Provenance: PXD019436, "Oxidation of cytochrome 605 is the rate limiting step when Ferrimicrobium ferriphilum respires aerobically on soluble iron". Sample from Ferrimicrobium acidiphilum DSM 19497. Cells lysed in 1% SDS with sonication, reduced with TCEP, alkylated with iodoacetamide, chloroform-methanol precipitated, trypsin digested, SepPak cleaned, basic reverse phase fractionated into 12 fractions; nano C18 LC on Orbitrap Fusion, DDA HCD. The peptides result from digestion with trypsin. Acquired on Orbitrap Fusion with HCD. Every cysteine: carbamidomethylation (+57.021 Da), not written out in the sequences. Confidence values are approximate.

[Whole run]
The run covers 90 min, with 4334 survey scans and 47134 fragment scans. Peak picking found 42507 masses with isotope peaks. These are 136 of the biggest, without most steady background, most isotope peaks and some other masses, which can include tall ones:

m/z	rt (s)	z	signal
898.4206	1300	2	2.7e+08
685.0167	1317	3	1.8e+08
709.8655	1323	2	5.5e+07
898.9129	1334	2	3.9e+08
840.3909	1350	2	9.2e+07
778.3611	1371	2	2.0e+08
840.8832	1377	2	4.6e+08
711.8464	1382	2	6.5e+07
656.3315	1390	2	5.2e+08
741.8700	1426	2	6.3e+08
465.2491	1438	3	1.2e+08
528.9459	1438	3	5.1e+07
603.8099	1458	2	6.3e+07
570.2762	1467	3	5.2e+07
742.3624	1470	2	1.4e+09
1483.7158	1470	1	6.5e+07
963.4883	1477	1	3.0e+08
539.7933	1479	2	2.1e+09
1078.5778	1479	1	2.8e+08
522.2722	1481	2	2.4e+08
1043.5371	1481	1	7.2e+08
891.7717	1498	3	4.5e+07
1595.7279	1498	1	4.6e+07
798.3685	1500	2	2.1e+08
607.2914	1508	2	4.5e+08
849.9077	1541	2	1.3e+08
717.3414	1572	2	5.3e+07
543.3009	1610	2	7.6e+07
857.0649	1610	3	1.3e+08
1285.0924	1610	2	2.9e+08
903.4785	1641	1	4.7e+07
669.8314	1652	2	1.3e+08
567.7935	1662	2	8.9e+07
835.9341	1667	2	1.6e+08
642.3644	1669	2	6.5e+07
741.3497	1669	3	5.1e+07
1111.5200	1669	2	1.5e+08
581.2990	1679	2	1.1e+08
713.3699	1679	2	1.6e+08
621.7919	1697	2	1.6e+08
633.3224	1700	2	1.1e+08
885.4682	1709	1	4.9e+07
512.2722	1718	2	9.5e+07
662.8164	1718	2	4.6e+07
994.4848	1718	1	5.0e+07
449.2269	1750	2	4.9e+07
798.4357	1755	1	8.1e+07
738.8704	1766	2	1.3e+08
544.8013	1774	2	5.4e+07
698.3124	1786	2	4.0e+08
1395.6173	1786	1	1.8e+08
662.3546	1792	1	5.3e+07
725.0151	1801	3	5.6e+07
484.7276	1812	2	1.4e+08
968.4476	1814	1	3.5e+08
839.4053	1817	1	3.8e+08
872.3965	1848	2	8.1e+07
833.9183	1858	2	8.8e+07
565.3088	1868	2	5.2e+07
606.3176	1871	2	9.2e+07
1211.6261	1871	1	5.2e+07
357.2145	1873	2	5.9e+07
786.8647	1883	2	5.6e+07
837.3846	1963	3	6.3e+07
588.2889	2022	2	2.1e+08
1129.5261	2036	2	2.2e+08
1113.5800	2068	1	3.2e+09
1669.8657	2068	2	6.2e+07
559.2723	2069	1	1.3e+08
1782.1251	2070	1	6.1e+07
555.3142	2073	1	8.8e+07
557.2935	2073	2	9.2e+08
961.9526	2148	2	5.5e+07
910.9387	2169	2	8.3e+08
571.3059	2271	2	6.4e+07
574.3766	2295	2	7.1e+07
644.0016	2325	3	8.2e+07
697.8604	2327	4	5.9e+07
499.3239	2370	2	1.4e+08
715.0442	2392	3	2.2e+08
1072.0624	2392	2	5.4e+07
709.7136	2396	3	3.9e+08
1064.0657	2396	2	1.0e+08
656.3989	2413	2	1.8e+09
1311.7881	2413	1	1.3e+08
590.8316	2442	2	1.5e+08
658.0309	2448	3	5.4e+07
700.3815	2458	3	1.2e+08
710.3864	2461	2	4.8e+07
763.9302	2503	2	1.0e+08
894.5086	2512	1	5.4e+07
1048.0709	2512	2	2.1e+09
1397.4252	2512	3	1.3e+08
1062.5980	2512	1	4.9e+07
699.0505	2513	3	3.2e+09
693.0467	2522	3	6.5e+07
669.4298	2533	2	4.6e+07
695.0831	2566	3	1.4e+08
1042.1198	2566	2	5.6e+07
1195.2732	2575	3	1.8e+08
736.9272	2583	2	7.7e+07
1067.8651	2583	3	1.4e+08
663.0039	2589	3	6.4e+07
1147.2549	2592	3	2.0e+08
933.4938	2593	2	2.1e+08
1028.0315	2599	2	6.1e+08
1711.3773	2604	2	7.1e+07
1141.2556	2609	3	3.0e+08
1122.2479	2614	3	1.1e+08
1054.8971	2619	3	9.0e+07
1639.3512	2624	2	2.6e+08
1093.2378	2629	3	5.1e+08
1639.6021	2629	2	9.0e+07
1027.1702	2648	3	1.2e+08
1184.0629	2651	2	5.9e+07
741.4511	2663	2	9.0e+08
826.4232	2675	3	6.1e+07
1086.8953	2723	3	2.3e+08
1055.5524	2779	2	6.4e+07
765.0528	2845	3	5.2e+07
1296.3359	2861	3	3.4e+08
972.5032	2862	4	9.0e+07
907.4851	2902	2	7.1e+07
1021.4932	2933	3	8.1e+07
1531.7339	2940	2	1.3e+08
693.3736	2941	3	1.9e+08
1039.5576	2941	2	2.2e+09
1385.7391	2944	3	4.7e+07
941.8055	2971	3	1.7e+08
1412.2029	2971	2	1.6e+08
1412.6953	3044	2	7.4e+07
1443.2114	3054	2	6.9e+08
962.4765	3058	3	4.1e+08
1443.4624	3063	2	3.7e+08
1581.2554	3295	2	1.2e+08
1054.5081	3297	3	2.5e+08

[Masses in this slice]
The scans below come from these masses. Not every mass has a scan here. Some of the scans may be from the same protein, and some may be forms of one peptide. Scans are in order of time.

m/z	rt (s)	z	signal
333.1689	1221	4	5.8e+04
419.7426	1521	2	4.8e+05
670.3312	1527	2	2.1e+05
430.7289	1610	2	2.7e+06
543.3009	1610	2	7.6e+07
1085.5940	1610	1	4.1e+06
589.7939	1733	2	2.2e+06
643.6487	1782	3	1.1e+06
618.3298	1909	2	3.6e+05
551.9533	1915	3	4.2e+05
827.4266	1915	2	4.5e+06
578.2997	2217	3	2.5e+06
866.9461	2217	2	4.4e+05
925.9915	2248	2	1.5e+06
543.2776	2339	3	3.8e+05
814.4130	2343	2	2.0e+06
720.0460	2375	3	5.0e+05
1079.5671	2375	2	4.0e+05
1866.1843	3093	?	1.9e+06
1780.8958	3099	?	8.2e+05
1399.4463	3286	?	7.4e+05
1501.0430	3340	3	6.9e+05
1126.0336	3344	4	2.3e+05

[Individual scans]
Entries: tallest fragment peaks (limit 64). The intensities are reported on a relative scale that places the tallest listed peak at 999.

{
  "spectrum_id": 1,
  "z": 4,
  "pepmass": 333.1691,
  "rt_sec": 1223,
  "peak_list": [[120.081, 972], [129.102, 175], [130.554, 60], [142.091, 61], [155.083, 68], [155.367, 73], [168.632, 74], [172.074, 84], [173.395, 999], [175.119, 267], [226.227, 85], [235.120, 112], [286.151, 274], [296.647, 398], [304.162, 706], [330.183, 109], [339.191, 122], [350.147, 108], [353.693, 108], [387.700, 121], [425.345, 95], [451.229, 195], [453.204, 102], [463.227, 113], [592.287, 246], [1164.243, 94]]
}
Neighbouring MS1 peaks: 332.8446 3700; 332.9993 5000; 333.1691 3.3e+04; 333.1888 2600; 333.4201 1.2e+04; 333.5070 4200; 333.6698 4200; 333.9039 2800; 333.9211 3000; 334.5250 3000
Putative peptide: GGKPHDLSSFER (confidence 90%)
From: 3-oxoacyl-[acyl-carrier-protein] reductase FabG (fabG1, A0A0D8FXX1)
Ion assignments: {"immonium F": 120.08, "y(1)": 175.12, "internal PH": 235.12, "y(2)-H2O": 286.15, "b(6)^2+": 296.65, "y(2)": 304.16, "internal PHD": 350.15, "b(8)-H2O^2+": 387.70, "y(3)": 451.23, "internal PHDL": 463.23, "b(6)": 592.29}

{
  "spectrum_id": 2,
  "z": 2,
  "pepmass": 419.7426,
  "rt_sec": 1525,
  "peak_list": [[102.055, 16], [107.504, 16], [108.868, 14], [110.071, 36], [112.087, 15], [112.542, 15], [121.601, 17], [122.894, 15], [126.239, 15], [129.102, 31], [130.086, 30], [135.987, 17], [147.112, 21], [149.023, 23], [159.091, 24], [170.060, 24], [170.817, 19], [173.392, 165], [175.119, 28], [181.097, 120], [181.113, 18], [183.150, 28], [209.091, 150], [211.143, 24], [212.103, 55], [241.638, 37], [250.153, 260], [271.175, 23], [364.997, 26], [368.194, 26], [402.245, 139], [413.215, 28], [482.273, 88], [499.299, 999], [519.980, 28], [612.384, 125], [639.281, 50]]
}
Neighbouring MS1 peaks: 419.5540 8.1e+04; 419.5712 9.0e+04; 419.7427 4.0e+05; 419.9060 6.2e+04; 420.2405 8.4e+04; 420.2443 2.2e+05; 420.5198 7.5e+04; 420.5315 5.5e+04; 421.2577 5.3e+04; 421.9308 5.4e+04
Putative peptide: EPIPNLR (confidence 98%)
From: Ornithine carbamoyltransferase (argF, A0A0D8FQV4)
Ion assignments: {"a(1)": 102.06, "immonium R-NH3": 112.09, "y(1)": 175.12, "internal PI-CO": 183.15, "b(2)-H2O": 209.09, "internal PI": 211.14, "internal PN": 212.10, "y(4)-NH3^2+": 241.64, "y(4)^2+": 250.15, "y(2)-NH3": 271.18, "y(3)": 402.25, "y(4)-NH3": 482.27, "y(4)": 499.30, "y(5)": 612.38}

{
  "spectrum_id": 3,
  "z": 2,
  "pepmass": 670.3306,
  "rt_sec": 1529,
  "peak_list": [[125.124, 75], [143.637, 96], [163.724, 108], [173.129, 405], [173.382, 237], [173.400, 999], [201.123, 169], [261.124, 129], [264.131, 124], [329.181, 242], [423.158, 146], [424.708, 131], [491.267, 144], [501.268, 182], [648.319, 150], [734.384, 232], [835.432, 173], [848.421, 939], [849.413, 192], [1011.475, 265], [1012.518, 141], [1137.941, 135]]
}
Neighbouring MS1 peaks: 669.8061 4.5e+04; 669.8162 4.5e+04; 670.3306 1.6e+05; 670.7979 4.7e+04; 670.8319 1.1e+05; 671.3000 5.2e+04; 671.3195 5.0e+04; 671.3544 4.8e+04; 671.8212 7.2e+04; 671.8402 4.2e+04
Putative peptide: TVQYPYSPAN(+0.98)AK (confidence 70%)
From: Oligopeptide-binding protein AppA (appA1, A0A0D8FR19), if the peptide is right
Ion assignments: {"a(2)": 173.13, "b(2)": 201.12, "internal YP": 261.12, "b(3)": 329.18, "y(8)^2+": 424.71, "y(5)": 501.27, "y(8)": 848.42, "y(9)": 1011.48}

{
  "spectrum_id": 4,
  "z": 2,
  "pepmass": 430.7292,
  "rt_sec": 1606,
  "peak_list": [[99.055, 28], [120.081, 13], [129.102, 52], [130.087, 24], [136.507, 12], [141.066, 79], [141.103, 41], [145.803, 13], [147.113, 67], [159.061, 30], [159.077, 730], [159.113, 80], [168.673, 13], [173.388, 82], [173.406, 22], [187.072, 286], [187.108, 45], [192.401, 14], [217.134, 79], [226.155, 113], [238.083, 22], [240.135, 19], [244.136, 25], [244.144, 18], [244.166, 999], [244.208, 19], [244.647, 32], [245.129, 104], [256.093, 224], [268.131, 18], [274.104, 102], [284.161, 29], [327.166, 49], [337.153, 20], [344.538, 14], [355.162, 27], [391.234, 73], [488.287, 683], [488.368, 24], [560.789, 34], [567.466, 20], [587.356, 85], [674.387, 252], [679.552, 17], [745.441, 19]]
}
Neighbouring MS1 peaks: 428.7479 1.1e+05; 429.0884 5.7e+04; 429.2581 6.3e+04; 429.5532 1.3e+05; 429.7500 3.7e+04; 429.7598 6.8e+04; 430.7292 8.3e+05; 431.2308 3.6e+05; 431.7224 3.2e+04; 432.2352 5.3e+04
Putative peptide: DASVPFPK (confidence 99%)
From: 3-oxoacyl-[acyl-carrier-protein] reductase FabG (fabG1, A0A0D8FXX1)
Ion assignments: {"immonium F": 120.08, "y(1)-H2O": 129.10, "y(1)-NH3": 130.09, "y(1)": 147.11, "a(2)": 159.08, "internal SV-CO": 159.11, "b(2)": 187.07, "internal SV": 187.11, "internal PF-CO": 217.13, "y(2)-H2O": 226.16, "y(2)": 244.17, "y(4)^2+": 244.65, "internal PF": 245.13, "b(3)-H2O": 256.09, "b(3)": 274.10, "internal SVP": 284.16, "b(4)-H2O": 355.16, "y(3)": 391.23, "y(4)": 488.29, "y(5)": 587.36, "y(6)": 674.39}

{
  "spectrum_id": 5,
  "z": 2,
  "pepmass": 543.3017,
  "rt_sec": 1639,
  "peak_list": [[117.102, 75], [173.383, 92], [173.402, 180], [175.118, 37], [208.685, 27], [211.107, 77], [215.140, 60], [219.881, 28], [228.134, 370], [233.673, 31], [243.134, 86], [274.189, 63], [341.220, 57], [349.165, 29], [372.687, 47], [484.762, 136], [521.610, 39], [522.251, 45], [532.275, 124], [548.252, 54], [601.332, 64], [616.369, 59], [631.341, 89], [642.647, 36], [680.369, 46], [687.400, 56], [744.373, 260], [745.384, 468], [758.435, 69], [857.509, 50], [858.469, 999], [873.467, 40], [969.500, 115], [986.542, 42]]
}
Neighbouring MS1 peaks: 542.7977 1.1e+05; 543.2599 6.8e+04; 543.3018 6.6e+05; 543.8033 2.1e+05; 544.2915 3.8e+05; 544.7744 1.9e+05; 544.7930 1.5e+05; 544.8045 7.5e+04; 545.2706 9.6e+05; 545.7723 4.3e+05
Putative peptide: VQLNVEEVR (confidence 99%)
From: Small ribosomal subunit protein uS3 (rpsC, A0A0D8FWT4)
Ion assignments: {"y(1)": 175.12, "b(2)-NH3": 211.11, "b(2)": 228.13, "y(2)": 274.19, "b(3)": 341.22, "y(8)-H2O^2+": 484.76, "y(4)": 532.28, "y(5)": 631.34, "y(6)": 745.38, "y(7)": 858.47, "y(8)-NH3": 969.50, "y(8)": 986.54}

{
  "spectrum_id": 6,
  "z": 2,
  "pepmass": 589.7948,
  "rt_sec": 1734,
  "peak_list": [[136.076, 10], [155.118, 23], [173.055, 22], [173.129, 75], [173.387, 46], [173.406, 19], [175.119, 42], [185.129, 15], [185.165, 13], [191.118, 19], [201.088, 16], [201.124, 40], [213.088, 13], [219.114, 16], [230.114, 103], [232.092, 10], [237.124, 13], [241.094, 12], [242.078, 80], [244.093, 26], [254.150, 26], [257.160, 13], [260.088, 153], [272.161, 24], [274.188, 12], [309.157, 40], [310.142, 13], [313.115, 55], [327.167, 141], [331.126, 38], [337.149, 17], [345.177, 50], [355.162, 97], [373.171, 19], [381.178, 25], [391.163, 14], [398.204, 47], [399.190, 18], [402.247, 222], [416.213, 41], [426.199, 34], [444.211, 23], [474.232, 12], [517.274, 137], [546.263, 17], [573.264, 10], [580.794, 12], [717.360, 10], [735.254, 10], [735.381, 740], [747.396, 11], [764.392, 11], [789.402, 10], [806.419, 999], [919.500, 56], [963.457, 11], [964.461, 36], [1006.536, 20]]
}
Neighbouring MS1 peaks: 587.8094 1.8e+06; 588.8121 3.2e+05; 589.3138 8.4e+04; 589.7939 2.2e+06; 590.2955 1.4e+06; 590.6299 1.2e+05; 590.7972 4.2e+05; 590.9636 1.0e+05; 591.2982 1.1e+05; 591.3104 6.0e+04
Putative peptide: GDSIAFADGAVR (confidence 99%)
From: Pyruvate kinase (pyk, A0A0D8FYA1)
Ion assignments: {"b(2)": 173.06, "internal SI-CO": 173.13, "y(1)": 175.12, "internal IA": 185.13, "internal AF-CO": 191.12, "internal SI": 201.12, "internal AF": 219.11, "a(3)": 232.09, "b(3)-H2O": 242.08, "internal ADG": 244.09, "internal SIA-H2O": 254.15, "y(2)-NH3": 257.16, "b(3)": 260.09, "internal SIA": 272.16, "y(2)": 274.19, "a(4)": 345.18, "b(4)-H2O": 355.16, "b(4)": 373.17, "internal FADG": 391.16, "y(4)": 402.25, "a(5)": 416.21, "b(5)-H2O": 426.20, "b(5)": 444.21, "y(5)": 517.27, "b(6)-H2O": 573.26, "precursor-H2O^2+": 580.79, "y(7)": 735.38, "y(8)": 806.42, "y(9)": 919.50, "y(10)": 1006.54}

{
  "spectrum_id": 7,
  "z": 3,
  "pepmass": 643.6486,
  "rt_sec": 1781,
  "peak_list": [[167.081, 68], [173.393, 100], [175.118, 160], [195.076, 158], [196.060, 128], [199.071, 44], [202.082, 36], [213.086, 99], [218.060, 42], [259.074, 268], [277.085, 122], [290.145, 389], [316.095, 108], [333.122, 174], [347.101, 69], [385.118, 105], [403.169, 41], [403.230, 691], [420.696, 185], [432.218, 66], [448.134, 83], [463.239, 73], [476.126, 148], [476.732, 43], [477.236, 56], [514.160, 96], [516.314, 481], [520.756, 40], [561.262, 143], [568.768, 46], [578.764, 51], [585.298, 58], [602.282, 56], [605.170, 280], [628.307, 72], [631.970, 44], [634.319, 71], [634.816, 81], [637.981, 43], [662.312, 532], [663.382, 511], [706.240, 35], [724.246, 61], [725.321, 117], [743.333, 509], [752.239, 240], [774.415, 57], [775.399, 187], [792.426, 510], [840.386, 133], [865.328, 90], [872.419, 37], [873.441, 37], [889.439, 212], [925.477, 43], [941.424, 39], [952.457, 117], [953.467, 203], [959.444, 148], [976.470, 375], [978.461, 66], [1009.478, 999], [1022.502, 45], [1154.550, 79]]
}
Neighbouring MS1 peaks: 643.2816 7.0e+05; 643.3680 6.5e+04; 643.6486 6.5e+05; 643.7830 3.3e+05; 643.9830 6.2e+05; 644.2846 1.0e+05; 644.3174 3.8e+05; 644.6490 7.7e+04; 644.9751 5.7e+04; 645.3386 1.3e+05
Putative peptide: LRDGADDPLSNLTEQER (confidence 99%)
From: Transcriptional regulatory protein DevR (DosR) (devR2, A0A0D8FTX0)
Ion assignments: {"y(1)": 175.12, "b(8)^2+": 420.70, "y(3)": 432.22, "b(9)^2+": 477.24, "b(10)^2+": 520.76, "y(4)": 561.26, "b(11)-H2O^2+": 568.77, "y(10)-NH3^2+": 585.30, "b(6)": 628.31, "b(12)^2+": 634.32, "b(12)^2+ isotope": 634.82, "precursor-NH3^3+": 637.98, "y(5)": 662.31, "b(7)-H2O": 725.32, "b(7)": 743.33, "y(6)": 775.40, "b(8)": 840.39, "y(7)-NH3": 872.42, "y(7)": 889.44, "a(9)": 925.48, "b(9)": 953.47, "y(8)-NH3": 959.44, "y(8)": 976.47, "b(10)-H2O": 1022.50, "b(11)": 1154.55}

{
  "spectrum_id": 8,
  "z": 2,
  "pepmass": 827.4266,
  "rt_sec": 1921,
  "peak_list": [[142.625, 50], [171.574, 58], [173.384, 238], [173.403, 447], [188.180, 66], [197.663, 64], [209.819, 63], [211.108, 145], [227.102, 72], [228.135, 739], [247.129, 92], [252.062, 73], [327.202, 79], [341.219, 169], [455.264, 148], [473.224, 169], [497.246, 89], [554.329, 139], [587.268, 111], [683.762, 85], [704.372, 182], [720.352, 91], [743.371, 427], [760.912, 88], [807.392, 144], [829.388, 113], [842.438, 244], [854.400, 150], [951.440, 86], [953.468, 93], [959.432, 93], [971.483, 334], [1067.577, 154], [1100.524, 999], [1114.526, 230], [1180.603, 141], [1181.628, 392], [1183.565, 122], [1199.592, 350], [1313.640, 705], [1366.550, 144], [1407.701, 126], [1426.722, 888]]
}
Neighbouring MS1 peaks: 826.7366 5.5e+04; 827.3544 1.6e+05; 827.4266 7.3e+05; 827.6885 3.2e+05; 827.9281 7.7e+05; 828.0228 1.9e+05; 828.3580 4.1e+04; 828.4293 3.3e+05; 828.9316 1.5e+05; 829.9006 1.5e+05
Against scan 5, this peptide measures about 568.25 Da heavier. Shared peaks include that scan's b(2) and b(3). Moved by the same mass: that scan's y(1) to 743.37 (y(6) here), y(2) to 842.44 (y(7) here), y(4) to 1100.52 (y(9) here), y(5) to 1199.59 (y(10) here), y(6) to 1313.64 (y(11) here).
Putative peptide: VQLNVEEVRNPELD (confidence 99%)
From: Small ribosomal subunit protein uS3 (rpsC, A0A0D8FWT4)
Ion assignments: {"b(2)-NH3": 211.11, "internal PE": 227.10, "b(2)": 228.14, "y(2)": 247.13, "internal LNV": 327.20, "b(3)": 341.22, "b(4)": 455.26, "y(4)": 473.22, "internal RNPE": 497.25, "b(5)": 554.33, "y(5)": 587.27, "b(12)^2+": 704.37, "y(6)": 743.37, "b(13)^2+": 760.91, "y(7)": 842.44, "y(8)-H2O": 953.47, "y(8)": 971.48, "b(9)": 1067.58, "y(9)": 1100.52, "b(10)": 1181.63, "y(10)": 1199.59, "y(11)": 1313.64, "y(12)": 1426.72}

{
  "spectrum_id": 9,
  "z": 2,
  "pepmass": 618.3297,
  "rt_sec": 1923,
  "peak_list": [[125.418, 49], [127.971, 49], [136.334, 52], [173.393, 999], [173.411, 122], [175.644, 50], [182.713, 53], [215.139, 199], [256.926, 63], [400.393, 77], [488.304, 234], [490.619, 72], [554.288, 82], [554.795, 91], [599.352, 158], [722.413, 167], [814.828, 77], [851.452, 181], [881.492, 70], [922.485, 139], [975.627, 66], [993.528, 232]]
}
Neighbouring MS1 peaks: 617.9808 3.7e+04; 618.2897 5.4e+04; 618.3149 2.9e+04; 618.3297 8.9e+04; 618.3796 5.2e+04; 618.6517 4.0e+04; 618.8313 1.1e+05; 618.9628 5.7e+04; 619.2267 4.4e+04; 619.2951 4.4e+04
Putative peptide: EIAAEVYLAEK (confidence 90%)
From: Transcriptional regulatory protein DevR (DosR) (devR2, A0A0D8FTX0)
Ion assignments: {"a(2)": 215.14, "y(6)": 722.41, "y(7)": 851.45, "y(8)": 922.49, "y(9)": 993.53}

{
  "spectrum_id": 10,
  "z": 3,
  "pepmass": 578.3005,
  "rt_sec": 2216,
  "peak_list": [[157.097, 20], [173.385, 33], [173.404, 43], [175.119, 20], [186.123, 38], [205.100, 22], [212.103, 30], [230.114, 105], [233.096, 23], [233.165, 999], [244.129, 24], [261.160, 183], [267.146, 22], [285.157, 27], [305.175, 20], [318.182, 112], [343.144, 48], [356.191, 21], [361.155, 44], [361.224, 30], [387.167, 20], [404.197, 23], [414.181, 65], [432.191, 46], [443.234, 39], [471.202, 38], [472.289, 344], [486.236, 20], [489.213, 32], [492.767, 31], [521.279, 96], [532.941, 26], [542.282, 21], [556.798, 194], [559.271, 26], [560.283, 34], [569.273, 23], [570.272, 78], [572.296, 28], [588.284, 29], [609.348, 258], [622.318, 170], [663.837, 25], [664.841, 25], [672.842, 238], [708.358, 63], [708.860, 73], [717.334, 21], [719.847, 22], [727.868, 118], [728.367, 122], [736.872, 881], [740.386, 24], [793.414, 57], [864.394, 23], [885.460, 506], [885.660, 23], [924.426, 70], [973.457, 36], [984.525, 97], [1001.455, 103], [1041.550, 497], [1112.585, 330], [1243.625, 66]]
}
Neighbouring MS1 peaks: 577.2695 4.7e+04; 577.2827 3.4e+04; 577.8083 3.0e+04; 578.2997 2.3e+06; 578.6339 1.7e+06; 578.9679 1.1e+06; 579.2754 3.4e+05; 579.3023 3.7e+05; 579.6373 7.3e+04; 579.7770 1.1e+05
Putative peptide: FIGATMAGVFEHPSLR (confidence 99%)
From: Ornithine carbamoyltransferase (argF, A0A0D8FQV4)
Ion assignments: {"internal GV": 157.10, "y(1)": 175.12, "internal TM-CO": 205.10, "internal GAT-H2O": 212.10, "internal GAT": 230.11, "internal TM": 233.10, "a(2)": 233.17, "b(2)": 261.16, "y(5)^2+": 305.18, "b(3)": 318.18, "internal GATM": 361.16, "internal FEH": 414.18, "y(7)^2+": 443.23, "y(4)": 472.29, "y(8)^2+": 492.77, "y(9)^2+": 521.28, "y(10)^2+": 556.80, "precursor-H2O^3+": 572.30, "y(5)": 609.35, "y(11)^2+": 622.32, "y(12)-H2O^2+": 663.84, "y(12)^2+": 672.84, "y(13)^2+": 708.36, "y(13)^2+ isotope": 708.86, "y(14)-H2O^2+": 727.87, "y(14)-H2O^2+ isotope": 728.37, "y(14)^2+": 736.87, "y(15)^2+": 793.41, "y(7)": 885.46, "y(8)": 984.53, "y(9)": 1041.55, "y(10)": 1112.59, "y(11)": 1243.63}

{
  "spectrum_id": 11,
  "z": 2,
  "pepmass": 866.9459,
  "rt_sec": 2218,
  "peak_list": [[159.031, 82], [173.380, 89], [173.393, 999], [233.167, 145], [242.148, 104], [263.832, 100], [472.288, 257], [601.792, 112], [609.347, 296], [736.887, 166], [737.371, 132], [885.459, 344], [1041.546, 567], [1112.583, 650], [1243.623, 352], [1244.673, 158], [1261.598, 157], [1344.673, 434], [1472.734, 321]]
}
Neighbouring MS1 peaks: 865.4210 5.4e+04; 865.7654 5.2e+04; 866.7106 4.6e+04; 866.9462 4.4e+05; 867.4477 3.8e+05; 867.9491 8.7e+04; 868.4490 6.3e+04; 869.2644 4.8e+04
Same neutral mass as scan 10, at another charge and at about the same time. Shared peaks include that scan's y(4), y(5), y(7), y(9), y(10) and y(11).
Putative peptide: FIGATMAGVFEHPSLR (confidence 99%)
From: Ornithine carbamoyltransferase (argF, A0A0D8FQV4)
Ion assignments: {"a(2)": 233.17, "internal IGA": 242.15, "y(4)": 472.29, "y(5)": 609.35, "y(7)": 885.46, "y(9)": 1041.55, "y(10)": 1112.58, "y(11)": 1243.62, "b(12)": 1261.60, "y(12)": 1344.67, "y(14)": 1472.73}

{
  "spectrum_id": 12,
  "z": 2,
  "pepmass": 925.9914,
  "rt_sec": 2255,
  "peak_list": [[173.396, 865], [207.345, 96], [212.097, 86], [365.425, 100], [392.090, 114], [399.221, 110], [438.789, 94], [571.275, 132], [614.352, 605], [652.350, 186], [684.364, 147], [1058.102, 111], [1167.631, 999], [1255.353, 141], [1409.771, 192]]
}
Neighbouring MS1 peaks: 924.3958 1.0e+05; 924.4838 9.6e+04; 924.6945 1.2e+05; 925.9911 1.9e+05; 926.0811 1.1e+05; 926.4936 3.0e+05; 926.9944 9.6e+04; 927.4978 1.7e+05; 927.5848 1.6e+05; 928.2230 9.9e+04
Putative peptide: GDLGVEIPVEEVPIEQK (confidence 90%)
From: Pyruvate kinase (pyk, A0A0D8FYA1)
Ion assignments: {"b(6)": 571.28, "y(5)": 614.35, "b(7)": 684.36, "y(10)": 1167.63, "y(12)": 1409.77}

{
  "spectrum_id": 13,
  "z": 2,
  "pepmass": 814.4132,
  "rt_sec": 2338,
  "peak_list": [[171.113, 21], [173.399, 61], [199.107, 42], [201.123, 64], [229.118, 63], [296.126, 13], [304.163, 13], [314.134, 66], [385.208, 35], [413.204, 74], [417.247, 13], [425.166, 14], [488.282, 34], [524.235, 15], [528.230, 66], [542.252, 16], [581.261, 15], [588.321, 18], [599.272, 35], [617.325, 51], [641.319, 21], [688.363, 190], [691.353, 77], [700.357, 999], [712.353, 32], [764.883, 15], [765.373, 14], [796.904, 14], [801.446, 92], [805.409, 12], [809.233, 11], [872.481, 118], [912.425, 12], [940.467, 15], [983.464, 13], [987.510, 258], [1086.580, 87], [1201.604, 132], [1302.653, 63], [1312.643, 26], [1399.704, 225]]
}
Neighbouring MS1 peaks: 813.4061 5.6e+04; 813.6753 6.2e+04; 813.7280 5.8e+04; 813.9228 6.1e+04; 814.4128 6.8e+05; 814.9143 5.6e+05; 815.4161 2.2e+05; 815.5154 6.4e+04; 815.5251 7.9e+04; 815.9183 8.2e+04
Putative peptide: VEPTDVDAIAEAIER (confidence 99%)
From: D-inositol-3-phosphate glycosyltransferase (mshA1, A0A0D8FY57)
Ion assignments: {"internal PT-CO": 171.11, "internal PT": 199.11, "a(2)": 201.12, "b(2)": 229.12, "internal PTD-H2O": 296.13, "y(2)": 304.16, "internal PTD": 314.13, "internal AIAE": 385.21, "internal PTDV": 413.20, "y(3)": 417.25, "y(4)": 488.28, "b(5)-H2O": 524.24, "internal PTDVD": 528.23, "b(5)": 542.25, "y(5)": 617.33, "b(6)": 641.32, "y(6)": 688.36, "y(13)-H2O^2+": 691.35, "y(13)^2+": 700.36, "y(14)^2+": 764.88, "y(7)": 801.45, "precursor-H2O^2+": 805.41, "y(8)": 872.48, "b(9)": 940.47, "y(9)": 987.51, "y(10)": 1086.58, "y(11)": 1201.60, "y(12)": 1302.65, "y(13)": 1399.70}

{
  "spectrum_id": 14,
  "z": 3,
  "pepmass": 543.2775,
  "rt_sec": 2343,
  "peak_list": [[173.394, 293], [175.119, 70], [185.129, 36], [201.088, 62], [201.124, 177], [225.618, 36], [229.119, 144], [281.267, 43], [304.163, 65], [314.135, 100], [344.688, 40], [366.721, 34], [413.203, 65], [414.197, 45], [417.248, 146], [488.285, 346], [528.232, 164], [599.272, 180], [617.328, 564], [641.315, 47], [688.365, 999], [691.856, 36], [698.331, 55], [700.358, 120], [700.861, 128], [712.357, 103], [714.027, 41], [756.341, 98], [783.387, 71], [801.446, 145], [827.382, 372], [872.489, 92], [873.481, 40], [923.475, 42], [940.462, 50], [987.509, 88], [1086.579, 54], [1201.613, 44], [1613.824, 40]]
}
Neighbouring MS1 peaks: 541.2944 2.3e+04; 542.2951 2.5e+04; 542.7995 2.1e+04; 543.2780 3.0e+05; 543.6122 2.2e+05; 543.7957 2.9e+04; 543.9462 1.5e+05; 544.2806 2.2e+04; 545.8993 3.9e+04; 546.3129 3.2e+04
Same neutral mass as scan 13, in a different charge state and at about the same time. The peaks in common include scan 13's y(5), y(6), y(7), y(8), y(9), y(10), y(11) and y(13)^2+.
Putative peptide: VEPTDVDAIAEAIER (confidence 99%)
From: D-inositol-3-phosphate glycosyltransferase (mshA1, A0A0D8FY57)
Ion assignments: {"y(1)": 175.12, "internal AI": 185.13, "internal AE": 201.09, "a(2)": 201.12, "b(2)": 229.12, "y(2)": 304.16, "internal PTD": 314.14, "y(6)^2+": 344.69, "internal PTDV": 413.20, "y(3)": 417.25, "y(4)": 488.29, "internal PTDVD": 528.23, "internal PTDVDA": 599.27, "y(5)": 617.33, "b(6)": 641.32, "y(6)": 688.37, "y(13)-NH3^2+": 691.86, "y(13)^2+": 700.36, "y(13)^2+ isotope": 700.86, "b(7)": 756.34, "y(7)": 801.45, "b(8)": 827.38, "y(8)": 872.49, "b(9)": 940.46, "y(9)": 987.51, "y(10)": 1086.58, "y(11)": 1201.61}

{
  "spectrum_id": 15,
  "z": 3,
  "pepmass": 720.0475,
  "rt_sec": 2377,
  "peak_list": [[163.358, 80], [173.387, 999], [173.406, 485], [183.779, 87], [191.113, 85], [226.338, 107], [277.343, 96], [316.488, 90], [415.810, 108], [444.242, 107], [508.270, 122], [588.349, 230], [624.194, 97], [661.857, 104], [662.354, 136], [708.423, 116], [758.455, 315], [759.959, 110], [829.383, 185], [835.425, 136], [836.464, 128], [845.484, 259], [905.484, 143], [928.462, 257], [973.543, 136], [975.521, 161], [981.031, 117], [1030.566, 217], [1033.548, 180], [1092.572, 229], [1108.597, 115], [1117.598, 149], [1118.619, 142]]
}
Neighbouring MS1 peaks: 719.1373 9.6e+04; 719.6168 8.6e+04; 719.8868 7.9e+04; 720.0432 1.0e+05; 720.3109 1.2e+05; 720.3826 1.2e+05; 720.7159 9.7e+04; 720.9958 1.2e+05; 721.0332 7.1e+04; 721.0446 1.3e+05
Putative peptide: MNIQGDVAVISGGASGLGLATAR (confidence 90%)
From: 3-oxoacyl-[acyl-carrier-protein] reductase FabG (fabG1, A0A0D8FXX1)
Ion assignments: {"y(6)": 588.35, "y(8)": 758.46, "b(8)": 829.38, "y(19)^2+": 836.46, "y(9)": 845.48, "b(9)": 928.46, "y(11)": 973.54, "y(12)": 1030.57, "y(13)": 1117.60}

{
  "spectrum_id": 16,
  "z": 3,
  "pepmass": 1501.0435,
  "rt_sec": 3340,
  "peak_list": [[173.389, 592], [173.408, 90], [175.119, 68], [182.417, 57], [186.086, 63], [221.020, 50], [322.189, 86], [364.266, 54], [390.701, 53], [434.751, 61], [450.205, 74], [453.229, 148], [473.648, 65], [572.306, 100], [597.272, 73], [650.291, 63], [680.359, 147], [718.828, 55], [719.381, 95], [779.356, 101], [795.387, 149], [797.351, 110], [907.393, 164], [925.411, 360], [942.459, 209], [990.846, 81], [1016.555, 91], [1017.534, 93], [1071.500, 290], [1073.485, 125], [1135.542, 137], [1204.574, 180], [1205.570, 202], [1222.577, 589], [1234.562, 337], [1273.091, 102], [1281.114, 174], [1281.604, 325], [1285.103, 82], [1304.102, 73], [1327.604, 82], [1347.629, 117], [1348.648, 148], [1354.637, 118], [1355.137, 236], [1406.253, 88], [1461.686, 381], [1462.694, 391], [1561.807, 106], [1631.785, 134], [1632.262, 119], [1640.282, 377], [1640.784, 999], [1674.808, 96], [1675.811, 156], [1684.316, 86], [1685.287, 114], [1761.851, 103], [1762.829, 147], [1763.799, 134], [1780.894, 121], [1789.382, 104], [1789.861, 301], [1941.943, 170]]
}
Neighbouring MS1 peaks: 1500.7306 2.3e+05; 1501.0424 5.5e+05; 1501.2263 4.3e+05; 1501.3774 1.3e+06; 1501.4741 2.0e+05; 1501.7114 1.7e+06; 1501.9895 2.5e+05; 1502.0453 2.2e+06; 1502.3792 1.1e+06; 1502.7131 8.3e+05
Putative peptide: GGTAYFAEQPLSPPTYIFPLMSGANESNVNLYEFDNLMFR (confidence 99%)
From: Oligopeptide-binding protein AppA (appA1, A0A0D8FR19)
Ion assignments: {"y(1)": 175.12, "y(2)": 322.19, "b(5)": 450.21, "y(3)": 453.23, "b(6)": 597.27, "b(7)-H2O": 650.29, "y(5)": 680.36, "internal PPTYIF": 719.38, "b(8)-H2O": 779.36, "y(6)": 795.39, "b(8)": 797.35, "b(9)-H2O": 907.39, "b(9)": 925.41, "y(7)": 942.46, "y(8)": 1071.50, "b(11)": 1135.54, "b(12)-H2O": 1204.57, "b(12)-NH3": 1205.57, "b(12)": 1222.58, "y(9)": 1234.56, "y(22)^2+": 1281.11, "y(10)": 1347.63, "y(23)^2+": 1354.64, "y(23)^2+ isotope": 1355.14, "y(11)": 1461.69, "y(11) isotope": 1462.69, "y(28)-NH3^2+": 1631.79, "y(28)^2+": 1640.28, "y(28)^2+ isotope": 1640.78, "y(13)": 1674.81, "y(13) isotope": 1675.81, "y(14)": 1761.85}

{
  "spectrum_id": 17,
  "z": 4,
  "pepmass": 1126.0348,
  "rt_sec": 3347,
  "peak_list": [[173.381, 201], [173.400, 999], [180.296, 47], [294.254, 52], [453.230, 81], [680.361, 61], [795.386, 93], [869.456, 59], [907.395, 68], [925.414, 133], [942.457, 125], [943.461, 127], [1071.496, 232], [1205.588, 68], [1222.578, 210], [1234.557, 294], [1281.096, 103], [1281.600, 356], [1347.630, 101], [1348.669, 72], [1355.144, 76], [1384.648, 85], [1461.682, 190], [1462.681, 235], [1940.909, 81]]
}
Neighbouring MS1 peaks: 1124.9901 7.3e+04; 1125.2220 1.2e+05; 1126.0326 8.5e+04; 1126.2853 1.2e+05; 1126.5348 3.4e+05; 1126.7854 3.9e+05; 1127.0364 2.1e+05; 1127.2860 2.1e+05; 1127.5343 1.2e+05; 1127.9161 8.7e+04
The same neutral mass as scan 16, in a different charge state and at about the same time. The peaks in common include scan 16's y(5), y(6), y(7), y(8), y(9), y(10), y(11) and y(22)^2+.
Putative peptide: GGTAYFAEQPLSPPTYIFPLMSGANESNVNLYEFDNLMFR (confidence 90%)
From: Oligopeptide-binding protein AppA (appA1, A0A0D8FR19)
Ion assignments: {"y(3)": 453.23, "y(5)": 680.36, "y(6)": 795.39, "b(9)-H2O": 907.40, "b(9)": 925.41, "y(7)": 942.46, "y(7) isotope": 943.46, "y(8)": 1071.50, "b(12)": 1222.58, "y(9)": 1234.56, "y(22)^2+": 1281.10, "y(10)": 1347.63, "y(11)": 1461.68, "y(11) isotope": 1462.68}

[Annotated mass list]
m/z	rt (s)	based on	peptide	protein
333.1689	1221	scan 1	GGKPHDLSSFER	fabG1
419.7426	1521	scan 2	EPIPNLR	argF
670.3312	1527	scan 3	TVQYPYSPAN(+0.98)AK (uncertain)	appA1, if the peptide is right
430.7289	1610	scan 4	DASVPFPK	fabG1
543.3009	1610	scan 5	VQLNVEEVR	rpsC
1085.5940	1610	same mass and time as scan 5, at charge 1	VQLNVEEVR	rpsC
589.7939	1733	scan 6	GDSIAFADGAVR	pyk
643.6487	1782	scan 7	LRDGADDPLSNLTEQER	devR2
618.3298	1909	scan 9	EIAAEVYLAEK	devR2
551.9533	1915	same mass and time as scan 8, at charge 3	VQLNVEEVRNPELD	rpsC
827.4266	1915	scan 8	VQLNVEEVRNPELD	rpsC
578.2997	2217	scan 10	FIGATMAGVFEHPSLR	argF
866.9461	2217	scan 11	FIGATMAGVFEHPSLR	argF
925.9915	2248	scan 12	GDLGVEIPVEEVPIEQK	pyk
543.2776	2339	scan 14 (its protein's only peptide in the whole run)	VEPTDVDAIAEAIER	mshA1 (rests on one peptide)
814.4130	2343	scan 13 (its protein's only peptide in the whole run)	VEPTDVDAIAEAIER	mshA1 (rests on one peptide)
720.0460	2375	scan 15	MNIQGDVAVISGGASGLGLATAR	fabG1
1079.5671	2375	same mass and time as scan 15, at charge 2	MNIQGDVAVISGGASGLGLATAR	fabG1
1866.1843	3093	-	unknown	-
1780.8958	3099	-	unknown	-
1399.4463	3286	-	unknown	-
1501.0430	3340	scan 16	GGTAYFAEQPLSPPTYIFPLMSGANESNVNLYEFDNLMFR	appA1
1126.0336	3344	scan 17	GGTAYFAEQPLSPPTYIFPLMSGANESNVNLYEFDNLMFR	appA1

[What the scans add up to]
- Scans 1, 4 and 15: 3 peptides of 3-oxoacyl-[acyl-carrier-protein] reductase FabG (fabG1, A0A0D8FXX1). These scans cover residues 1-23, 98-109 and 210-217 of its 254 residues.
- Scans 2, 10 and 11: 2 peptides of Ornithine carbamoyltransferase (argF, A0A0D8FQV4). These scans cover residues 111-126 and 226-232 of its 391 residues.
- Scans 5 and 8: 2 peptides of Small ribosomal subunit protein uS3 (rpsC, A0A0D8FWT4). These scans cover residues 99-112 of its 294 residues.
- Scans 6 and 12: 2 peptides of Pyruvate kinase (pyk, A0A0D8FYA1). These scans cover residues 121-132 and 248-264 of its 491 residues.
- Scans 7 and 9: 2 peptides of Transcriptional regulatory protein DevR (DosR) (devR2, A0A0D8FTX0). These scans cover residues 137-153 and 167-177 of its 215 residues.